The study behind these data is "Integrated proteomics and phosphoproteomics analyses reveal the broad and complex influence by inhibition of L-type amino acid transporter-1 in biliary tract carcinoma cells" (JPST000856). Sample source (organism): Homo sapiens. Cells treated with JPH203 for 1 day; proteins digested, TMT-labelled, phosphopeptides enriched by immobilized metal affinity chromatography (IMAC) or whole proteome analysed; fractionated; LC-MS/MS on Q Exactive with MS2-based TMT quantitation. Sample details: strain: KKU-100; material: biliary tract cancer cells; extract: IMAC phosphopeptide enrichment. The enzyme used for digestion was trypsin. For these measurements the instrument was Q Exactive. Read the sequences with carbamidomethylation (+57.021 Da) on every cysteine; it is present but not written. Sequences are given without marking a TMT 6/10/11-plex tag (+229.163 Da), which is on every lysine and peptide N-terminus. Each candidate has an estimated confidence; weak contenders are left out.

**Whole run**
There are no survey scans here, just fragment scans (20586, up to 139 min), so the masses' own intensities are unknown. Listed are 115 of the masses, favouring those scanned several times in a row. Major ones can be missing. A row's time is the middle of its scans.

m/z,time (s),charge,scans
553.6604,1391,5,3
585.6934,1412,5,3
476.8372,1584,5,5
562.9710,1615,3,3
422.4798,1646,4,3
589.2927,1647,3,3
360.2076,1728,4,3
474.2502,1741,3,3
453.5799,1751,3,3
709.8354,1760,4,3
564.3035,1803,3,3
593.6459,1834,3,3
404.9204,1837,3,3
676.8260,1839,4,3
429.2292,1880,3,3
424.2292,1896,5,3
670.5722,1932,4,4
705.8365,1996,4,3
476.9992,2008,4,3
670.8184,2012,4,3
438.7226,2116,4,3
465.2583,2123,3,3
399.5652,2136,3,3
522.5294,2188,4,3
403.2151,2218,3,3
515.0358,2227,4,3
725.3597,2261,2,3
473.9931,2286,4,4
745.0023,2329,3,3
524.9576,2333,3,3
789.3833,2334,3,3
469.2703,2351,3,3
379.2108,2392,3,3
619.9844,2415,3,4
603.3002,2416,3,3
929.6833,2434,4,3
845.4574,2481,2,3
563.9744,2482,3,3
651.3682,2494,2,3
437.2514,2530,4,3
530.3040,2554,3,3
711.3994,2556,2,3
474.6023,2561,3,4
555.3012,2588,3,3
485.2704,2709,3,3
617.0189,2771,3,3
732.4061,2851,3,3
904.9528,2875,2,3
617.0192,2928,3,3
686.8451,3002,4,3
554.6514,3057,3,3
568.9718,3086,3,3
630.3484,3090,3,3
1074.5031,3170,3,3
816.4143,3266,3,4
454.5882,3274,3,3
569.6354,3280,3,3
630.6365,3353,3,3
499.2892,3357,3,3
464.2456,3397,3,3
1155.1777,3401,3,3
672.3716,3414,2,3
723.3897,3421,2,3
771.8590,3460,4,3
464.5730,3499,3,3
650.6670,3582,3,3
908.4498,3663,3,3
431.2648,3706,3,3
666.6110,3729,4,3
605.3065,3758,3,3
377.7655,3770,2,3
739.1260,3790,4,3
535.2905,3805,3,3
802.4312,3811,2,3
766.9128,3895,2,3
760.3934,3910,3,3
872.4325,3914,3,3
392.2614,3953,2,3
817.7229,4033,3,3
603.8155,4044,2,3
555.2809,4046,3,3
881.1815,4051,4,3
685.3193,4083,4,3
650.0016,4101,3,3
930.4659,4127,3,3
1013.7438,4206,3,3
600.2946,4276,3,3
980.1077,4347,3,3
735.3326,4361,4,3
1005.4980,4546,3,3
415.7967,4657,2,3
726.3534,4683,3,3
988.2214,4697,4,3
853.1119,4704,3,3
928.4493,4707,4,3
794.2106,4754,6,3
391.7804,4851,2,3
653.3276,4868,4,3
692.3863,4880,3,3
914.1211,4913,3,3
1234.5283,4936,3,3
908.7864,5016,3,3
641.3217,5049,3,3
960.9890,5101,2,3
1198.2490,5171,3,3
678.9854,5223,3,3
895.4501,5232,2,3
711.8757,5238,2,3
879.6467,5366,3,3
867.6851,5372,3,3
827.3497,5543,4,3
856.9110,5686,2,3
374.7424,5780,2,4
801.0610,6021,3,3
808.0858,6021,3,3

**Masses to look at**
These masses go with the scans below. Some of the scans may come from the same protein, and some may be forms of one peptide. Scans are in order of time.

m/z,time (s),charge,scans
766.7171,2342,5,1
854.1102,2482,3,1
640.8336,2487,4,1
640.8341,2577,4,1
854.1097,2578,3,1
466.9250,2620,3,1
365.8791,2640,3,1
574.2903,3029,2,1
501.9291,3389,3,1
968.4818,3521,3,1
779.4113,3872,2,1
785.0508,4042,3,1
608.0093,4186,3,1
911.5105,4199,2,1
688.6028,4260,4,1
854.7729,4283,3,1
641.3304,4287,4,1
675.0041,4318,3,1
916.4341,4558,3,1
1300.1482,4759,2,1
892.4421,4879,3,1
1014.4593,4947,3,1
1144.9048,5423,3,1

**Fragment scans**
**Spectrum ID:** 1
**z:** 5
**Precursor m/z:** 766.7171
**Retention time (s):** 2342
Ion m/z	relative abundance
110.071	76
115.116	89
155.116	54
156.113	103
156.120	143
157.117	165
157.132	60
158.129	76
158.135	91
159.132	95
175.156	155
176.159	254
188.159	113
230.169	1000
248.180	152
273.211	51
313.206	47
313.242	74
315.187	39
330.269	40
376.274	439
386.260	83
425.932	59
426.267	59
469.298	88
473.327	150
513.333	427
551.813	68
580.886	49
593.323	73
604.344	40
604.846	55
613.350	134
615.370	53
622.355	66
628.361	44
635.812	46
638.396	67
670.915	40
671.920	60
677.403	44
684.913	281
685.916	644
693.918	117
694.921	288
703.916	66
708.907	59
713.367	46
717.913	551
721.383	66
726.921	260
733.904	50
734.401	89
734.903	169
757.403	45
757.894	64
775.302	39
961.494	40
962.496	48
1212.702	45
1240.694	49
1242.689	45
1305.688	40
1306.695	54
Putative peptide: no peptide assigned

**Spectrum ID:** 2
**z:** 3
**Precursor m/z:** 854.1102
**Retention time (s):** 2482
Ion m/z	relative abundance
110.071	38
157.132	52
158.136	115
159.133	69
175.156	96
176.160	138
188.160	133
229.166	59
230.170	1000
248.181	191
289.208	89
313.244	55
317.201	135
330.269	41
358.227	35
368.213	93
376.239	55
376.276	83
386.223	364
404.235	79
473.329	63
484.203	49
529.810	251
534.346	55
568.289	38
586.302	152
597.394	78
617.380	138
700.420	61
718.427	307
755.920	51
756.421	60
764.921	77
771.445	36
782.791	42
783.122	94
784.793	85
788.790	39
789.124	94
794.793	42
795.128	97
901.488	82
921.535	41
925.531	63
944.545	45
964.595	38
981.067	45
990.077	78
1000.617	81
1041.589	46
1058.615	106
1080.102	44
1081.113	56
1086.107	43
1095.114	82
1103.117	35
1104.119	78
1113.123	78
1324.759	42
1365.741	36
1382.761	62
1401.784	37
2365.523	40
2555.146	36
Putative peptide: SS[Phospho]PAAKPGST[Phospho]PSRPSSAK [toss-up] or SS[Phospho]PAAKPGS[Phospho]TPSRPSSAK [long shot]
Localization is not certain.
Peak labels (first sequence):
* 230.170 = intact tag
* 289.208 = a1
* 317.201 = b1
* 376.276 = y1
* 386.223 = b2-98
* 484.203 = b2
* 529.810 = y8(2+)
* 534.346 = y3
* 597.394 = internal PAAK
* 700.420 = y5-18
* 718.427 = y5
* 944.545 = y7-17
* 990.077 = y16-98(2+)
* 1041.589 = y8-17
* 1058.615 = y8
* 1382.761 = y12-98

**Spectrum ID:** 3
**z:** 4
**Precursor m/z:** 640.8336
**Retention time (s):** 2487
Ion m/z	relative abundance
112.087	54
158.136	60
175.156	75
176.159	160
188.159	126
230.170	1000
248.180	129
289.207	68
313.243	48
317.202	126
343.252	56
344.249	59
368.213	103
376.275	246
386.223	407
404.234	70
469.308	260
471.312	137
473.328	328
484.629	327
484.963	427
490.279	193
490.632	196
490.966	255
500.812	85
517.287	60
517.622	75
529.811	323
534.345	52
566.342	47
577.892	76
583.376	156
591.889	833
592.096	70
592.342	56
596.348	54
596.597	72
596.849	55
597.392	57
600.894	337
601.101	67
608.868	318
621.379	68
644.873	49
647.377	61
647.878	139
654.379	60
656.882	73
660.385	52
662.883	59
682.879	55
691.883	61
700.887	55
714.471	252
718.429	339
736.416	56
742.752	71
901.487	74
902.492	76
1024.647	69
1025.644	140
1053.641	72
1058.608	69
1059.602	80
Putative peptide: SSPAAKPGS[Phospho]T[Phospho]PSRPSSAK [toss-up] or SS[Phospho]PAAKPGST[Phospho]PSRPSSAK [long shot] or SS[Phospho]PAAKPGS[Phospho]TPSRPSSAK [long shot]
Localization is not certain.
Peak labels (first sequence):
* 112.087 = immonium R-17
* 230.170 = intact tag
* 289.207 = a1
* 317.202 = b1
* 376.275 = y1
* 386.223 = b2-18
* 404.234 = b2
* 500.812 = b6(2+)
* 529.811 = y8(2+)
* 534.345 = y3
* 621.379 = y4
* 718.429 = y5
* 1058.608 = y8
* 1059.602 = y8 13C

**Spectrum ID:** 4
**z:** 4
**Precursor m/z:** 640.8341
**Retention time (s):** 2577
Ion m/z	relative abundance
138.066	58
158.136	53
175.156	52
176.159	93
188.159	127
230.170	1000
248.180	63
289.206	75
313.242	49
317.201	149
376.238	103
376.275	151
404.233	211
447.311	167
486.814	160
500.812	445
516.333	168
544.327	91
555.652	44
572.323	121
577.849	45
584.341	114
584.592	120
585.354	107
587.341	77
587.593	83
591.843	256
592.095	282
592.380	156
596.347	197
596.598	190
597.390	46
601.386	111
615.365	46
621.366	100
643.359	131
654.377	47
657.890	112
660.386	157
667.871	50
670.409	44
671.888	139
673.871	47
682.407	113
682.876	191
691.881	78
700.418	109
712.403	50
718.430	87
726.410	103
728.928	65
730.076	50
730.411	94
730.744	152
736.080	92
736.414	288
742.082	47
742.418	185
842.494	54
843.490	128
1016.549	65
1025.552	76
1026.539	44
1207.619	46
Putative peptide: SSPAAKPGSTPS[Phospho]RPSS[Phospho]AK [likely] or SSPAAKPGST[Phospho]PSRPSS[Phospho]AK [long shot] or SSPAAKPGSTPS[Phospho]RPS[Phospho]SAK [long shot]
Localization is not certain.
Peak labels (first sequence):
* 230.170 = intact tag
* 289.206 = a1
* 317.201 = b1
* 376.238 = a2
* 376.275 = y1
* 404.233 = b2
* 447.311 = y2
* 500.812 = b6(2+)
* 516.333 = y3-98
* 544.327 = a4
* 572.323 = b4
* 577.849 = b8(2+)
* 597.390 = internal PAAK
* 615.365 = a5
* 621.366 = b9(2+)
* 643.359 = b5
* 671.888 = b10(2+)
* 700.418 = y5-98

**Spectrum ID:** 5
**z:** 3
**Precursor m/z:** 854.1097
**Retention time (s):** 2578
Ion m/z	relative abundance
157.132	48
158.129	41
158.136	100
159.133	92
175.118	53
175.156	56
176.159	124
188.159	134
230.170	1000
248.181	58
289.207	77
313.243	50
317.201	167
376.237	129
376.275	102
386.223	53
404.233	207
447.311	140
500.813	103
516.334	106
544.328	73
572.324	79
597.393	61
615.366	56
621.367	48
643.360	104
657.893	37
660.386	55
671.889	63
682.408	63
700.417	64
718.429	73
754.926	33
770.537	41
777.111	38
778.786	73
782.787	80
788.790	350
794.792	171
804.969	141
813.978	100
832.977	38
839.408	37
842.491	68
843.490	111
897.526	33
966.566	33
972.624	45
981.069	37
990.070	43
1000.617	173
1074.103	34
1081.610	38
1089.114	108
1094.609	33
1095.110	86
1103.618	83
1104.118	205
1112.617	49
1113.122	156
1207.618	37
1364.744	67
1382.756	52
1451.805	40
Putative peptide: SSPAAKPGSTPS[Phospho]RPSS[Phospho]AK [likely] or SSPAAKPGST[Phospho]PSRPSS[Phospho]AK [long shot] or SSPAAKPGSTPS[Phospho]RPS[Phospho]SAK [long shot]
Localization is not certain.
Peak labels (first sequence):
* 230.170 = intact tag
* 289.207 = a1
* 317.201 = b1
* 376.237 = a2
* 376.275 = y1
* 386.223 = b2-18
* 404.233 = b2
* 447.311 = y2
* 500.813 = b6(2+)
* 516.334 = y3-98
* 544.328 = a4
* 572.324 = b4
* 597.393 = internal PAAK
* 615.366 = a5
* 621.367 = b9(2+)
* 643.360 = b5
* 671.889 = b10(2+)
* 700.417 = y5-98
* 754.926 = b12-98(2+)
* 832.977 = b13-98(2+)
* 972.624 = a6
* 1000.617 = b6

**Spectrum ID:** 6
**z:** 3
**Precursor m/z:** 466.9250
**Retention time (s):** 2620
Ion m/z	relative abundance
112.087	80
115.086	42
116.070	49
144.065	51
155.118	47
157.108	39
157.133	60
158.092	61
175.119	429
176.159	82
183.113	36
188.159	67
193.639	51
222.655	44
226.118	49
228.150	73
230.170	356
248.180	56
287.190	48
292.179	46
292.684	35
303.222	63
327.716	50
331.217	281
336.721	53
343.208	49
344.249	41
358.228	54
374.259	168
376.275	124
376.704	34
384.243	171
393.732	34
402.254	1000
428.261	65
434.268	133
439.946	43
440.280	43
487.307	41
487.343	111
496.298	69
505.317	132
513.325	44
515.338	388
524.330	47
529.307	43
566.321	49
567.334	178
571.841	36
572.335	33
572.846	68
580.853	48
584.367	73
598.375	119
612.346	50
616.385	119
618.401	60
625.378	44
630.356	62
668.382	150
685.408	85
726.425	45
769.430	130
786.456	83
Putative peptide: TAITTAS[Phospho]IRR [near certain]
Peak labels:
* 112.087 = immonium R-17
* 157.108 = y1-18
* 158.092 = y1-17
* 175.119 = y1
* 222.655 = y3(2+)
* 230.170 = intact tag
* 292.684 = y5-98(2+)
* 303.222 = a1
* 331.217 = b1
* 343.208 = y6-98(2+)
* 374.259 = a2
* 384.243 = b2-18
* 393.732 = y7-98(2+)
* 402.254 = b2
* 434.268 = precursor-98(3+)
* 487.343 = a3
* 513.325 = y4-98
* 515.338 = b3
* 584.367 = y5-98
* 598.375 = b4-18
* 616.385 = b4
* 685.408 = y6-98
* 786.456 = y7-98

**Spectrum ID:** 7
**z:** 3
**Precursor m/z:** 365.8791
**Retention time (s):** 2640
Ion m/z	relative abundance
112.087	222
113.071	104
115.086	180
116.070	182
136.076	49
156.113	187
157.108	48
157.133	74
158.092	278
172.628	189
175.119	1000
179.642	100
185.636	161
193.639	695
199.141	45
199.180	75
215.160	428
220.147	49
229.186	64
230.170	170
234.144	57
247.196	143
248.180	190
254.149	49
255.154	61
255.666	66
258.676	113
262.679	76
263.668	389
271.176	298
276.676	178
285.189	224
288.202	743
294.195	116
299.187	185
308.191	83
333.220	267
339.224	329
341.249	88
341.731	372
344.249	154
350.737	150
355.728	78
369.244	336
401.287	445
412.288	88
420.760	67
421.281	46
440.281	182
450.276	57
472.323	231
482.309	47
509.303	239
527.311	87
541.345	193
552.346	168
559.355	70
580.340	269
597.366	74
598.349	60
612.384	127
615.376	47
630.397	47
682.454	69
Putative peptide: RAS[Phospho]AILR [near certain]
Peak labels:
* 112.087 = immonium R-17
* 157.108 = y1-18
* 158.092 = y1-17
* 175.119 = y1
* 193.639 = b1(2+)
* 230.170 = intact tag
* 263.668 = b3-98(2+)
* 271.176 = y2-17
* 288.202 = y2
* 299.187 = b4-98(2+)
* 333.220 = precursor-98(3+)
* 355.728 = b5-98(2+)
* 401.287 = y3
* 440.281 = b2-17
* 472.323 = y4
* 541.345 = y5-98
* 597.366 = b4-98
* 612.384 = y6-98

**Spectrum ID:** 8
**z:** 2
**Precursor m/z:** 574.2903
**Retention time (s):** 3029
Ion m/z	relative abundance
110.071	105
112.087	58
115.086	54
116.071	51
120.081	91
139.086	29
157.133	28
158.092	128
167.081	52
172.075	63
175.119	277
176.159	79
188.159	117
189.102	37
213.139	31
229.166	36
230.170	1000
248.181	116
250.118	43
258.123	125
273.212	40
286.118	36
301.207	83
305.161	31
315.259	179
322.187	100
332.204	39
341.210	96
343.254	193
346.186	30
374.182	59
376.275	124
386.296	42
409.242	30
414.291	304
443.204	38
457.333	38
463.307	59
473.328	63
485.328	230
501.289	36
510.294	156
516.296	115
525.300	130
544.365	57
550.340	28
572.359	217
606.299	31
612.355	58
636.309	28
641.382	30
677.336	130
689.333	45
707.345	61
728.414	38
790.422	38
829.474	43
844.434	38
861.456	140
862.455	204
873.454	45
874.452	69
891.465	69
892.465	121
Putative peptide: IAASS[Phospho]SFR [toss-up] or IAASSS[Phospho]FR [long shot] or IAAS[Phospho]SSFR [long shot]
Localization is not certain.
Peak labels (first sequence):
* 112.087 = immonium R-17
* 120.081 = immonium F
* 158.092 = y1-17
* 175.119 = y1
* 230.170 = intact tag
* 305.161 = y2-17
* 315.259 = a1
* 322.187 = y2
* 343.254 = b1
* 386.296 = a2
* 414.291 = b2
* 457.333 = a3
* 485.328 = b3
* 525.300 = precursor-98(2+)
* 544.365 = a4
* 572.359 = b4
* 636.309 = y6-98
* 641.382 = b5-98
* 707.345 = y7-98
* 728.414 = b6-98

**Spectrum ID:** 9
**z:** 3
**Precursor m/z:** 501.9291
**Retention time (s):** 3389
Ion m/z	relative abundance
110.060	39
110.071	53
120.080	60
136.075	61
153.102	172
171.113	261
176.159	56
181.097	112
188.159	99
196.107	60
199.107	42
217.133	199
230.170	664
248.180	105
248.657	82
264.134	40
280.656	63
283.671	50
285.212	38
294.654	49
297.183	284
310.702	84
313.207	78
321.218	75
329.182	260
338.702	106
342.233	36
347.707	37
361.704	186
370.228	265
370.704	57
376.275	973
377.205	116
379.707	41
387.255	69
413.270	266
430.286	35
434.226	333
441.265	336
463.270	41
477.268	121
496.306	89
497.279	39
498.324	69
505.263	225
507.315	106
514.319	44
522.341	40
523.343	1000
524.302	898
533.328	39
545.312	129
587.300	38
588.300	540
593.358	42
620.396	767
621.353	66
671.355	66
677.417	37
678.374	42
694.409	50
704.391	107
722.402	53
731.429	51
Putative peptide: M[Oxidation]GAT[Phospho]PTPFK [near certain]
Peak labels:
* 120.080 = immonium F
* 230.170 = intact tag
* 310.702 = y3(2+)
* 370.228 = b2-64
* 376.275 = y1
* 377.205 = b1
* 434.226 = b2
* 441.265 = b3-64
* 477.268 = a3
* 505.263 = b3
* 523.343 = y2
* 588.300 = b4-98
* 620.396 = y3

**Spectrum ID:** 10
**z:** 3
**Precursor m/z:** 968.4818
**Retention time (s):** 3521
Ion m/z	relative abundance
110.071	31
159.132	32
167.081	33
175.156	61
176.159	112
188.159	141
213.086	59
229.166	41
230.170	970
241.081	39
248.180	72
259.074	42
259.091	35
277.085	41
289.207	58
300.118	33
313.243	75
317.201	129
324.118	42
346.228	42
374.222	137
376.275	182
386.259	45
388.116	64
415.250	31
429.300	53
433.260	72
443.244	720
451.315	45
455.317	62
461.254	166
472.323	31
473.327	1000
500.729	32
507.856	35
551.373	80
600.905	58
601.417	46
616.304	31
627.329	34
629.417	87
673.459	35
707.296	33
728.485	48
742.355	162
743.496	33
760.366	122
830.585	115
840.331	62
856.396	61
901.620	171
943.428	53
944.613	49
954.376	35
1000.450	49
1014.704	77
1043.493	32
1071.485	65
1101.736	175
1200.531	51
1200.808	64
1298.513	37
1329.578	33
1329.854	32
Putative peptide: SGS[Phospho]PSDNSGAEEM[Oxidation]EVSLAKPK [toss-up] or SGSPS[Phospho]DNSGAEEM[Oxidation]EVSLAKPK [toss-up]
Localization is not certain.
Peak labels (first sequence):
* 230.170 = intact tag
* 241.081 = internal EE-18
* 259.074 = internal EM[Oxidation]-18
* 259.091 = internal EE
* 277.085 = internal EM[Oxidation]
* 289.207 = a1
* 300.118 = internal PSD
* 317.201 = b1
* 346.228 = a2
* 374.222 = b2
* 376.275 = y1
* 429.300 = internal AK
* 443.244 = b3-98
* 451.315 = y4(2+)
* 455.317 = y2-18
* 473.327 = y2
* 507.856 = y5(2+)
* 551.373 = y6(2+)
* 600.905 = y7(2+)
* 627.329 = b5-98
* 629.417 = internal SLAK
* 707.296 = b5-18
* 742.355 = b6-98
* 830.585 = y3
* 840.331 = b6
* 856.396 = b7-98
* 901.620 = y4
* 943.428 = b8-98
* 954.376 = b7
* 1000.450 = b9-98
* 1014.704 = y5
* 1071.485 = b10-98
* 1101.736 = y6
* 1200.531 = b11-98
* 1200.808 = y7
* 1298.513 = b11
* 1329.578 = b12-98
* 1329.854 = y8

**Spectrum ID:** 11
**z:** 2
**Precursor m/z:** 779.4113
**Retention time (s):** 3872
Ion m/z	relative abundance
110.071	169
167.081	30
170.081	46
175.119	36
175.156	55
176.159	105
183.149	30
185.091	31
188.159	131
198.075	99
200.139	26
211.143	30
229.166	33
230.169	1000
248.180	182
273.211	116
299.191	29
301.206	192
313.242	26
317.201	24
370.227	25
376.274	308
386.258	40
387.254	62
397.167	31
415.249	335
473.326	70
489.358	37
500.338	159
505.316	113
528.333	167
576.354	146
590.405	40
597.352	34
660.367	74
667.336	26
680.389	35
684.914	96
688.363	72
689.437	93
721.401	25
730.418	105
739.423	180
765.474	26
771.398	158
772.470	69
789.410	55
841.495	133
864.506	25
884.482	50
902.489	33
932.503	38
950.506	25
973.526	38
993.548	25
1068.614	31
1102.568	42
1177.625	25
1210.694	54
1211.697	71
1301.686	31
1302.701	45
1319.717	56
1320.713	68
Putative peptide: ANLCT[Phospho]LAEK [near certain]
Peak labels:
* 230.169 = intact tag
* 273.211 = a1
* 301.206 = b1
* 376.274 = y1
* 387.254 = a2
* 415.249 = b2
* 500.338 = a3
* 505.316 = y2
* 528.333 = b3
* 576.354 = y3
* 660.367 = a4
* 688.363 = b4
* 689.437 = y4
* 730.418 = precursor-98(2+)
* 771.398 = b5-98
* 772.470 = y5-98
* 884.482 = b6-98
* 932.503 = y6-98

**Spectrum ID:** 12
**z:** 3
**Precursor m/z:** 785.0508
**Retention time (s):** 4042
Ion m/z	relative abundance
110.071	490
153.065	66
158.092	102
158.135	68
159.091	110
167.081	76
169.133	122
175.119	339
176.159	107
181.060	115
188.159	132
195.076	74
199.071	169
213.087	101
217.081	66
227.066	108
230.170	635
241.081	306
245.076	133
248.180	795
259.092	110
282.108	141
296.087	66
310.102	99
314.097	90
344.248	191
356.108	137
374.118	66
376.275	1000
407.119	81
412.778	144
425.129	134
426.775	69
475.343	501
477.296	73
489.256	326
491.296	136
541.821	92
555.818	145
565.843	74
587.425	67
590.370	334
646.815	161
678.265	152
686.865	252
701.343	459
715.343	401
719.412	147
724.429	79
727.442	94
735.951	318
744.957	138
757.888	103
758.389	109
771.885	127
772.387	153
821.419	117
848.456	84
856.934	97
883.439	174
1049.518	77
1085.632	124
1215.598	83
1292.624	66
Putative peptide: KQHEEFDLS[Phospho]PDQWR [near certain]
Peak labels:
* 110.071 = immonium H
* 158.092 = y1-17
* 159.091 = immonium W
* 175.119 = y1
* 230.170 = intact tag
* 426.775 = b3(2+)
* 489.256 = y3
* 491.296 = b4(2+)
* 555.818 = b5(2+)
* 587.425 = b1
* 678.265 = y10-17(2+)
* 686.865 = b7(2+)
* 883.439 = y7-98

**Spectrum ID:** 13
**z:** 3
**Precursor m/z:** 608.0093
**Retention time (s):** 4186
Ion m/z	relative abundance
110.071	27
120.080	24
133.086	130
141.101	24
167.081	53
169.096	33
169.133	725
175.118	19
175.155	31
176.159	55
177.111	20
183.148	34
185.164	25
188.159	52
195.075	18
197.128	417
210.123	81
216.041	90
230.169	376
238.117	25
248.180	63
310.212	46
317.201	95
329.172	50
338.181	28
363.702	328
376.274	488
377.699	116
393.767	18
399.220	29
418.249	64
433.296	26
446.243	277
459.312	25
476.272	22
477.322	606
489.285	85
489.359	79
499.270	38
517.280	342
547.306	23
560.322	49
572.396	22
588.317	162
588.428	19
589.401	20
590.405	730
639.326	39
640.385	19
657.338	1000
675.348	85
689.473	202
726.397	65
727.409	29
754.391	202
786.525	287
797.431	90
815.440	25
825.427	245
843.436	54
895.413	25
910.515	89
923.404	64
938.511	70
Putative peptide: SEAAS[Phospho]PALPVITK [near certain]
Peak labels:
* 141.101 = internal PA-28
* 169.096 = internal PA
* 169.133 = internal PV-28
* 197.128 = internal PV
* 230.169 = intact tag
* 310.212 = internal LPV
* 317.201 = b1
* 376.274 = y1
* 393.767 = y5(2+)
* 418.249 = a2
* 446.243 = b2
* 459.312 = y2-18
* 477.322 = y2
* 489.285 = a3
* 499.270 = b3-18
* 517.280 = b3
* 560.322 = a4
* 572.396 = y3-18
* 588.317 = b4
* 590.405 = y3
* 657.338 = b5-98
* 689.473 = y4
* 754.391 = b6-98
* 786.525 = y5
* 825.427 = b7-98
* 895.413 = a7
* 923.404 = b7
* 938.511 = b8-98

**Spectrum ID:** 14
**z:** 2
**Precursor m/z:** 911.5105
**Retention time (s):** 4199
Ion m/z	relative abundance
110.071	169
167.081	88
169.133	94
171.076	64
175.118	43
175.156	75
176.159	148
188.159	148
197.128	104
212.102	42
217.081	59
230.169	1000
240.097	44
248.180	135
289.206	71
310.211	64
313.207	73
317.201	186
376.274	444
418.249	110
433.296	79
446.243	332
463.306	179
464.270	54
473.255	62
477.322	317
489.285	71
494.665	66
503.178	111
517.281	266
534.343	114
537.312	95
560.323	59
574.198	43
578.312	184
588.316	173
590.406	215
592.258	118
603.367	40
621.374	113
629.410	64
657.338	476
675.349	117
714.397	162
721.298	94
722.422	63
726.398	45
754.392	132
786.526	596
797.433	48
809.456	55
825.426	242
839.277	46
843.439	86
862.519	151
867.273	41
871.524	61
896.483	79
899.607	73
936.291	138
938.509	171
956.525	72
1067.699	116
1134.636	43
The same neutral mass as scan 13, in a different charge state and at about the same time. Shared peaks include scan 13's b1, b2, b3, b4, y1, y2, y3 and y5.
Putative peptide: SEAAS[Phospho]PALPVITK [near certain]
Peak labels:
* 169.133 = internal PV-28
* 197.128 = internal PV
* 230.169 = intact tag
* 289.206 = a1
* 310.211 = internal LPV
* 317.201 = b1
* 376.274 = y1
* 418.249 = a2
* 446.243 = b2
* 477.322 = y2
* 489.285 = a3
* 517.281 = b3
* 560.323 = a4
* 588.316 = b4
* 590.406 = y3
* 657.338 = b5-98
* 754.392 = b6-98
* 786.526 = y5
* 825.426 = b7-98
* 862.519 = precursor-98(2+)
* 899.607 = y6
* 938.509 = b8-98
* 1067.699 = y8
* 1134.636 = b10-98

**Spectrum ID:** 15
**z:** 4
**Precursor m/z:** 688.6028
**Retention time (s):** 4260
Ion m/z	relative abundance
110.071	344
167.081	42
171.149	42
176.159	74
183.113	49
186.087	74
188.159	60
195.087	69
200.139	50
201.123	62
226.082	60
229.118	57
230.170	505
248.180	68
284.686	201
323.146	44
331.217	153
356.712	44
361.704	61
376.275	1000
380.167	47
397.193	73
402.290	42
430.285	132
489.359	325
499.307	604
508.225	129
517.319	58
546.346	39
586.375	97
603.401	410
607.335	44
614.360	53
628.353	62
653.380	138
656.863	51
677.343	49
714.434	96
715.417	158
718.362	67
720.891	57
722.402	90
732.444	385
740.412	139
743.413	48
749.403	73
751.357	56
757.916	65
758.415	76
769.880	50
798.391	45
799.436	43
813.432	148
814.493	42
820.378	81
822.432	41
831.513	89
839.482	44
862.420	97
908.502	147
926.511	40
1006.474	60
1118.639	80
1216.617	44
Putative peptide: TVS[Phospho]PGSVS[Phospho]PIHGQGQVVENLK [near certain]
Peak labels:
* 110.071 = immonium H
* 186.087 = internal GQ
* 195.087 = internal HG
* 201.123 = internal VE-28
* 229.118 = internal VE
* 230.170 = intact tag
* 323.146 = internal HGQ
* 331.217 = b1
* 376.275 = y1
* 380.167 = internal HGQG
* 402.290 = a2
* 430.285 = b2
* 489.359 = y2
* 499.307 = b3-98
* 586.375 = y3-17
* 603.401 = y3
* 653.380 = b5-98
* 677.343 = b11-98(2+)
* 714.434 = y4-18
* 715.417 = y4-17
* 732.444 = y4
* 740.412 = b6-98
* 751.357 = b5
* 769.880 = b13-98(2+)
* 798.391 = b14-98(2+)
* 814.493 = y5-17
* 820.378 = b6-18
* 831.513 = y5
* 839.482 = b7-98
* 862.420 = b15-98(2+)
* 1006.474 = b8-98
* 1216.617 = b10-98

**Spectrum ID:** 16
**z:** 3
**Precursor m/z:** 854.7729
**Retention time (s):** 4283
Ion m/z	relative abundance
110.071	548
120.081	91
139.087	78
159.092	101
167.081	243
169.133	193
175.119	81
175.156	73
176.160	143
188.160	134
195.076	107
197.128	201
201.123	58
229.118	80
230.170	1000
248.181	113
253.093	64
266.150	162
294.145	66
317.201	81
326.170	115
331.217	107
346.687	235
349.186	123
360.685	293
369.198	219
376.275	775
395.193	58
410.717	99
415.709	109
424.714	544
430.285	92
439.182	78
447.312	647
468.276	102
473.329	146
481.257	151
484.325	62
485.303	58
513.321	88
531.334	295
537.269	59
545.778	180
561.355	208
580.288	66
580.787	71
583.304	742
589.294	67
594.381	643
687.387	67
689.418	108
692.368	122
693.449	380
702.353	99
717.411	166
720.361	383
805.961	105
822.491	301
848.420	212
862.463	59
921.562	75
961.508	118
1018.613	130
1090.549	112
Putative peptide: THDHQLESSLS[Phospho]PVEVFAK [likely] or THDHQLES[Phospho]SLSPVEVFAK [long shot] or THDHQLESS[Phospho]LSPVEVFAK [long shot]
Localization is not certain.
Peak labels (first sequence):
* 110.071 = immonium H
* 120.081 = immonium F
* 169.133 = internal PV-28
* 197.128 = internal PV
* 201.123 = internal SL
* 229.118 = internal VE
* 230.170 = intact tag
* 253.093 = internal HD
* 326.170 = internal PVE
* 331.217 = b1
* 360.685 = b4(2+)
* 376.275 = y1
* 415.709 = b5-18(2+)
* 424.714 = b5(2+)
* 430.285 = y2-17
* 447.312 = y2
* 468.276 = b2
* 481.257 = b6(2+)
* 537.269 = b7-17(2+)
* 545.778 = b7(2+)
* 580.288 = b8-18(2+)
* 580.787 = b8-18(2+) 13C
* 583.304 = b3
* 589.294 = b8(2+)
* 594.381 = y3
* 692.368 = a4
* 693.449 = y4
* 702.353 = b4-18
* 720.361 = b4
* 822.491 = y5
* 848.420 = b5
* 921.562 = y6
* 961.508 = b6
* 1018.613 = y7
* 1090.549 = b7

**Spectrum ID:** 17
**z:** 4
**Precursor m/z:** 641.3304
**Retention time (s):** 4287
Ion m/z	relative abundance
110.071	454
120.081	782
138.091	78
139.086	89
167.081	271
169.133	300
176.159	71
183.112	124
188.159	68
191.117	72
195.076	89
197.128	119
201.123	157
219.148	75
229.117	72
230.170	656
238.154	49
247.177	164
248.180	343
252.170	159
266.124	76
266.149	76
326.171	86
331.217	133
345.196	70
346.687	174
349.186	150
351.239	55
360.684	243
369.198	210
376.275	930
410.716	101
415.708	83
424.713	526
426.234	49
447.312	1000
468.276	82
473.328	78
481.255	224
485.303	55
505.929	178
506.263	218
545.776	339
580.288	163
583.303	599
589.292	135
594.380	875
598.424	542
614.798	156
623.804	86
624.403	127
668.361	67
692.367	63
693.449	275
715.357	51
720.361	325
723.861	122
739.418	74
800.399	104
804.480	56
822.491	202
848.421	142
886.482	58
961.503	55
Putative peptide: THDHQLESS[Phospho]LSPVEVFAK [toss-up] or THDHQLES[Phospho]SLSPVEVFAK [toss-up] or THDHQLESSLS[Phospho]PVEVFAK [long shot]
Localization is not certain.
Peak labels (first sequence):
* 110.071 = immonium H
* 120.081 = immonium F
* 169.133 = internal PV-28
* 183.112 = internal LS-18
* 197.128 = internal PV
* 201.123 = internal LS
* 229.117 = internal VE
* 230.170 = intact tag
* 266.124 = internal HQ
* 326.171 = internal PVE
* 331.217 = b1
* 360.684 = b4(2+)
* 376.275 = y1
* 415.708 = b5-18(2+)
* 424.713 = b5(2+)
* 447.312 = y2
* 468.276 = b2
* 481.255 = b6(2+)
* 545.776 = b7(2+)
* 580.288 = b8-18(2+)
* 583.303 = b3
* 589.292 = b8(2+)
* 594.380 = y3
* 623.804 = b9-98(2+)
* 692.367 = a4
* 693.449 = y4
* 720.361 = b4
* 723.861 = b11-98(2+)
* 804.480 = y5-18
* 822.491 = y5
* 848.421 = b5
* 961.503 = b6

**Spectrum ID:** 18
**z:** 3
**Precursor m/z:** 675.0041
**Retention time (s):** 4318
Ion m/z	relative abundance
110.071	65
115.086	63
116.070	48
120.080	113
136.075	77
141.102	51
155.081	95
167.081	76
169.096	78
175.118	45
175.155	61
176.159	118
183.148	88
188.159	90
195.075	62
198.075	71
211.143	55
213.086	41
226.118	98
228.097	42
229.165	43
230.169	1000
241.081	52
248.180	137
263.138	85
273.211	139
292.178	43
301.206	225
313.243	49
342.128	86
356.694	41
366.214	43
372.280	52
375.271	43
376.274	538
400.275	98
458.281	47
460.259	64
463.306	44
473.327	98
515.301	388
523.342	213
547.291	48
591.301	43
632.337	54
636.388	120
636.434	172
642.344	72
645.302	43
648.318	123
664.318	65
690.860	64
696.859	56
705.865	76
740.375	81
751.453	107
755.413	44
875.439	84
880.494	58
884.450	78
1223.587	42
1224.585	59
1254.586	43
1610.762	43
Putative peptide: AVDSS[Phospho]SMREDLFK [toss-up] or AVDSSS[Phospho]MREDLFK [long shot] or AVDS[Phospho]SSMREDLFK [long shot]
Localization is not certain.
Peak labels (first sequence):
* 120.080 = immonium F
* 230.169 = intact tag
* 273.211 = a1
* 301.206 = b1
* 372.280 = a2
* 376.274 = y1
* 400.275 = b2
* 515.301 = b3
* 523.342 = y2
* 642.344 = precursor-98(3+)
* 645.302 = b10-98(2+)
* 705.865 = y10-98(2+)
* 751.453 = y4
* 880.494 = y5

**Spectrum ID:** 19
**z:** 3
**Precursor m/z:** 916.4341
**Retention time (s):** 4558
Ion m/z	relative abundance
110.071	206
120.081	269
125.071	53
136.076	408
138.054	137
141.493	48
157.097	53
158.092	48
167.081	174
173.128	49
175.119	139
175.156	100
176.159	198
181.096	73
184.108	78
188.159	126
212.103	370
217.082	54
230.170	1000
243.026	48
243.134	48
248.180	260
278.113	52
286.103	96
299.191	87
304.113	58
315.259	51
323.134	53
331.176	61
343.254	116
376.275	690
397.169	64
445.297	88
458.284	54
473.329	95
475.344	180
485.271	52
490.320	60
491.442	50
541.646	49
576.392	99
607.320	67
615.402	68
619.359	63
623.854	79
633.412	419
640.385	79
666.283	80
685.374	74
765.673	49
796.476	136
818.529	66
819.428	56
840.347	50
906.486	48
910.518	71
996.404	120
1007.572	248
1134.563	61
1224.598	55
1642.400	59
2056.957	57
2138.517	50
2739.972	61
Putative peptide: S[Phospho]WTSSSSLSDTYEPNYGTVK [very likely]
Peak labels:
* 136.076 = immonium Y
* 230.170 = intact tag
* 286.103 = internal SDT-18
* 304.113 = internal SDT
* 376.275 = y1
* 397.169 = b1
* 475.344 = y2
* 485.271 = b2-98
* 576.392 = y3
* 615.402 = y4-18
* 633.412 = y4
* 666.283 = b3-18
* 796.476 = y5
* 840.347 = b5-18
* 910.518 = y6
* 1007.572 = y7
* 1134.563 = b9-98

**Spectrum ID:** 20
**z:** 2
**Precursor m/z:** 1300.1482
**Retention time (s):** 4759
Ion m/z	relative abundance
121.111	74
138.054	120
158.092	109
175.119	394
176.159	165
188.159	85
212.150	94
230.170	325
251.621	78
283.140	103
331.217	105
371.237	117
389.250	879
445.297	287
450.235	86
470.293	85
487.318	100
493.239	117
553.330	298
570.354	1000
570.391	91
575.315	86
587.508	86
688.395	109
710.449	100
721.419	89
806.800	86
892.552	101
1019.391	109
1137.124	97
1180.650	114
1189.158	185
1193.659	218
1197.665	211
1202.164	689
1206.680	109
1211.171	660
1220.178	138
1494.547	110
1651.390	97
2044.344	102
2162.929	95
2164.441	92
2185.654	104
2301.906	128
Putative peptide: TRT[Phospho]PASINAT[Phospho]PANINLADLTR [likely] or TRT[Phospho]PAS[Phospho]INATPANINLADLTR [long shot] or TRTPAS[Phospho]INAT[Phospho]PANINLADLTR [long shot]
Localization is not certain.
Peak labels (first sequence):
* 158.092 = y1-17
* 175.119 = y1
* 230.170 = intact tag
* 283.140 = internal PAN
* 331.217 = b1
* 371.237 = y3-18
* 389.250 = y3
* 470.293 = b2-17
* 487.318 = b2
* 570.354 = b3-98
* 575.315 = y5
* 688.395 = y6
* 1197.665 = y11

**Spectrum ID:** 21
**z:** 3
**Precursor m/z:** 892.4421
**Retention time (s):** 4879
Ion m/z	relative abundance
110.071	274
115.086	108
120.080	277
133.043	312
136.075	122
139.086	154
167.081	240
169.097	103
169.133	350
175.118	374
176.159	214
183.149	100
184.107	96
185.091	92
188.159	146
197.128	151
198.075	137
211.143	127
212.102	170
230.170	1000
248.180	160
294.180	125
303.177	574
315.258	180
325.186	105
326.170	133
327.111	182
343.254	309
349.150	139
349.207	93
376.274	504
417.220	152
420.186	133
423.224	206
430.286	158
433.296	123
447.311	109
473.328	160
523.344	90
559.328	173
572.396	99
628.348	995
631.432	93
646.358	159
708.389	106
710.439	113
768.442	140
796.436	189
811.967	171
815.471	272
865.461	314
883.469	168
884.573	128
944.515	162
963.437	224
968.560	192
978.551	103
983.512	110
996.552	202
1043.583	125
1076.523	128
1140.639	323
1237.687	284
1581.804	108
Putative peptide: LSES[Phospho]PASLPSCPPVETALINQR [very likely]
Peak labels:
* 133.043 = immonium C(cam)
* 175.118 = y1
* 230.170 = intact tag
* 294.180 = internal PPV
* 303.177 = y2
* 315.258 = a1
* 326.170 = internal PVE
* 343.254 = b1
* 417.220 = y3
* 423.224 = internal PPVE
* 430.286 = b2
* 559.328 = b3
* 628.348 = b4-98
* 796.436 = b6-98
* 815.471 = y7
* 883.469 = b7-98
* 944.515 = y8
* 963.437 = b7-18
* 996.552 = b8-98
* 1043.583 = y9
* 1076.523 = b8-18
* 1140.639 = y10
* 1237.687 = y11
* 1581.804 = y14

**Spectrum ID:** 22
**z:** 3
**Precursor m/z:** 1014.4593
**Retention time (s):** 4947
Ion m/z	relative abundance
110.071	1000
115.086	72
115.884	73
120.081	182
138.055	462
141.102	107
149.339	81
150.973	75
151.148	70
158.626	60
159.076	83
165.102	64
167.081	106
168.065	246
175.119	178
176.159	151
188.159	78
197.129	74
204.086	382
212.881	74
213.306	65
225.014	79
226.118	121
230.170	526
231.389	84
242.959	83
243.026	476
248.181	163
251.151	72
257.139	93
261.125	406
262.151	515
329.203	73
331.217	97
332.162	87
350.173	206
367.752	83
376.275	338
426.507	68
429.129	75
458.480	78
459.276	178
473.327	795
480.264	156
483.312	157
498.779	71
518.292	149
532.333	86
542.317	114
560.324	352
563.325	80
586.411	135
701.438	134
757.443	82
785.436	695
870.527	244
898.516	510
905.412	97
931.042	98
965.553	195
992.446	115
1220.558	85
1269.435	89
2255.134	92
Putative peptide: TQTPQLHFLDT[Phospho]DDEVSPTSWGDSR [very likely]
Peak labels:
* 110.071 = immonium H
* 120.081 = immonium F
* 175.119 = y1
* 230.170 = intact tag
* 262.151 = y2
* 331.217 = b1
* 459.276 = b2
* 518.292 = b7(2+)
* 532.333 = a3
* 542.317 = b3-18
* 560.324 = b3
* 757.443 = a5
* 785.436 = b5
* 870.527 = a6
* 898.516 = b6
* 905.412 = y8
* 992.446 = y9
* 1220.558 = y11

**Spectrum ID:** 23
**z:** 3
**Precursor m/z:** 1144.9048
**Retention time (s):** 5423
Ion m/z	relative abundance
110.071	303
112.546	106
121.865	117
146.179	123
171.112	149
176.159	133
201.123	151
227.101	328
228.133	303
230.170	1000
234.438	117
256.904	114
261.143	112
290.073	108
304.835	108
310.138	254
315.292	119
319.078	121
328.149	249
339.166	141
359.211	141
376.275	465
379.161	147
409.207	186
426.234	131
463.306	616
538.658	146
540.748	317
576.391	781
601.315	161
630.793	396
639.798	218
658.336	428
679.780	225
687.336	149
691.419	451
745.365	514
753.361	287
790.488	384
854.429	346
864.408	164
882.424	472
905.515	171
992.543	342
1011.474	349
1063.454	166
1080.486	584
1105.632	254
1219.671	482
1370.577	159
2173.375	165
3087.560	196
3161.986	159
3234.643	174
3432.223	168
Putative peptide: ENQGSHES[Phospho]PTLNPETVAINLSDVDLSK [near certain]
Peak labels:
* 110.071 = immonium H
* 171.112 = internal VA
* 201.123 = internal TV
* 227.101 = internal PE
* 228.133 = internal LN
* 230.170 = intact tag
* 310.138 = internal PET-18
* 328.149 = internal PET
* 359.211 = b1
* 376.275 = y1
* 426.234 = internal PTLN
* 463.306 = y2
* 540.748 = b8-98(2+)
* 576.391 = y3
* 601.315 = b3
* 639.798 = b10-98(2+)
* 658.336 = b4
* 679.780 = b10-18(2+)
* 691.419 = y4
* 745.365 = b5
* 753.361 = b12-98(2+)
* 790.488 = y5
* 854.429 = a6
* 864.408 = b6-18
* 882.424 = b6
* 905.515 = y6
* 992.543 = y7
* 1011.474 = b7
* 1080.486 = b8-98
* 1105.632 = y8
* 1219.671 = y9

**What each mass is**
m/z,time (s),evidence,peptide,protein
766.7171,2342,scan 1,unknown,-
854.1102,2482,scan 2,SS[Phospho]PAAKPGST[Phospho]PSRPSSAK (site uncertain),MAPRE2
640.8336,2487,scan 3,SSPAAKPGS[Phospho]T[Phospho]PSRPSSAK (site uncertain),MAPRE2
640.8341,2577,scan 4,SSPAAKPGSTPS[Phospho]RPSS[Phospho]AK (site uncertain),MAPRE2
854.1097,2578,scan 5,SSPAAKPGSTPS[Phospho]RPSS[Phospho]AK (site uncertain),MAPRE2
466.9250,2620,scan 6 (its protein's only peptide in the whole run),TAITTAS[Phospho]IRR,HYCC2 (rests on one peptide)
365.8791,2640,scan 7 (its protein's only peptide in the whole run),RAS[Phospho]AILR,RPL28 (rests on one peptide)
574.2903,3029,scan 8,IAASS[Phospho]SFR (site uncertain),SH3GL1
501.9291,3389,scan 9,M[Oxidation]GAT[Phospho]PTPFK,TJP2
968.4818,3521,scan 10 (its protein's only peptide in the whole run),SGS[Phospho]PSDNSGAEEM[Oxidation]EVSLAKPK (site uncertain),AKT1 (rests on one peptide)
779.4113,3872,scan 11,ANLCT[Phospho]LAEK,FAS
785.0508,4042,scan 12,KQHEEFDLS[Phospho]PDQWR,SMG6
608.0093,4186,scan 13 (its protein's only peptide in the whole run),SEAAS[Phospho]PALPVITK,FOXC2 (rests on one peptide)
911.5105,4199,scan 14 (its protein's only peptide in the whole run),SEAAS[Phospho]PALPVITK,FOXC2 (rests on one peptide)
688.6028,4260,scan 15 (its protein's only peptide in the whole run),TVS[Phospho]PGSVS[Phospho]PIHGQGQVVENLK,ITSN2 (rests on one peptide)
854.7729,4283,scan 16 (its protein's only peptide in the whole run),THDHQLESSLS[Phospho]PVEVFAK (site uncertain),DSN1 (rests on one peptide)
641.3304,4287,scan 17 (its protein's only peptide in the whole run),THDHQLESS[Phospho]LSPVEVFAK (site uncertain),DSN1 (rests on one peptide)
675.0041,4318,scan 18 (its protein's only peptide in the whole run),AVDSS[Phospho]SMREDLFK (site uncertain),TCERG1 (rests on one peptide)
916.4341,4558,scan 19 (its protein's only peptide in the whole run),S[Phospho]WTSSSSLSDTYEPNYGTVK,RAPGEF6 (rests on one peptide)
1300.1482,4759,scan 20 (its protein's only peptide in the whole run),TRT[Phospho]PASINAT[Phospho]PANINLADLTR (site uncertain),SUPT6H (rests on one peptide)
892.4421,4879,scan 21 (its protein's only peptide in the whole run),LSES[Phospho]PASLPSCPPVETALINQR,ATG2A (rests on one peptide)
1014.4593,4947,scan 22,TQTPQLHFLDT[Phospho]DDEVSPTSWGDSR,SMG6
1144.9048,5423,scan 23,ENQGSHES[Phospho]PTLNPETVAINLSDVDLSK,FAS

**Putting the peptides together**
- Scans 11 and 23: 2 peptides of Tumor necrosis factor receptor superfamily member 6 (FAS, P25445). These scans cover residues 205-231 and 301-309 of its 335 residues.
- Scans 12 and 22: 2 peptides of Telomerase-binding protein EST1A (SMG6, Q86US8). These scans cover residues 469-492 and 823-836 of its 1419 residues.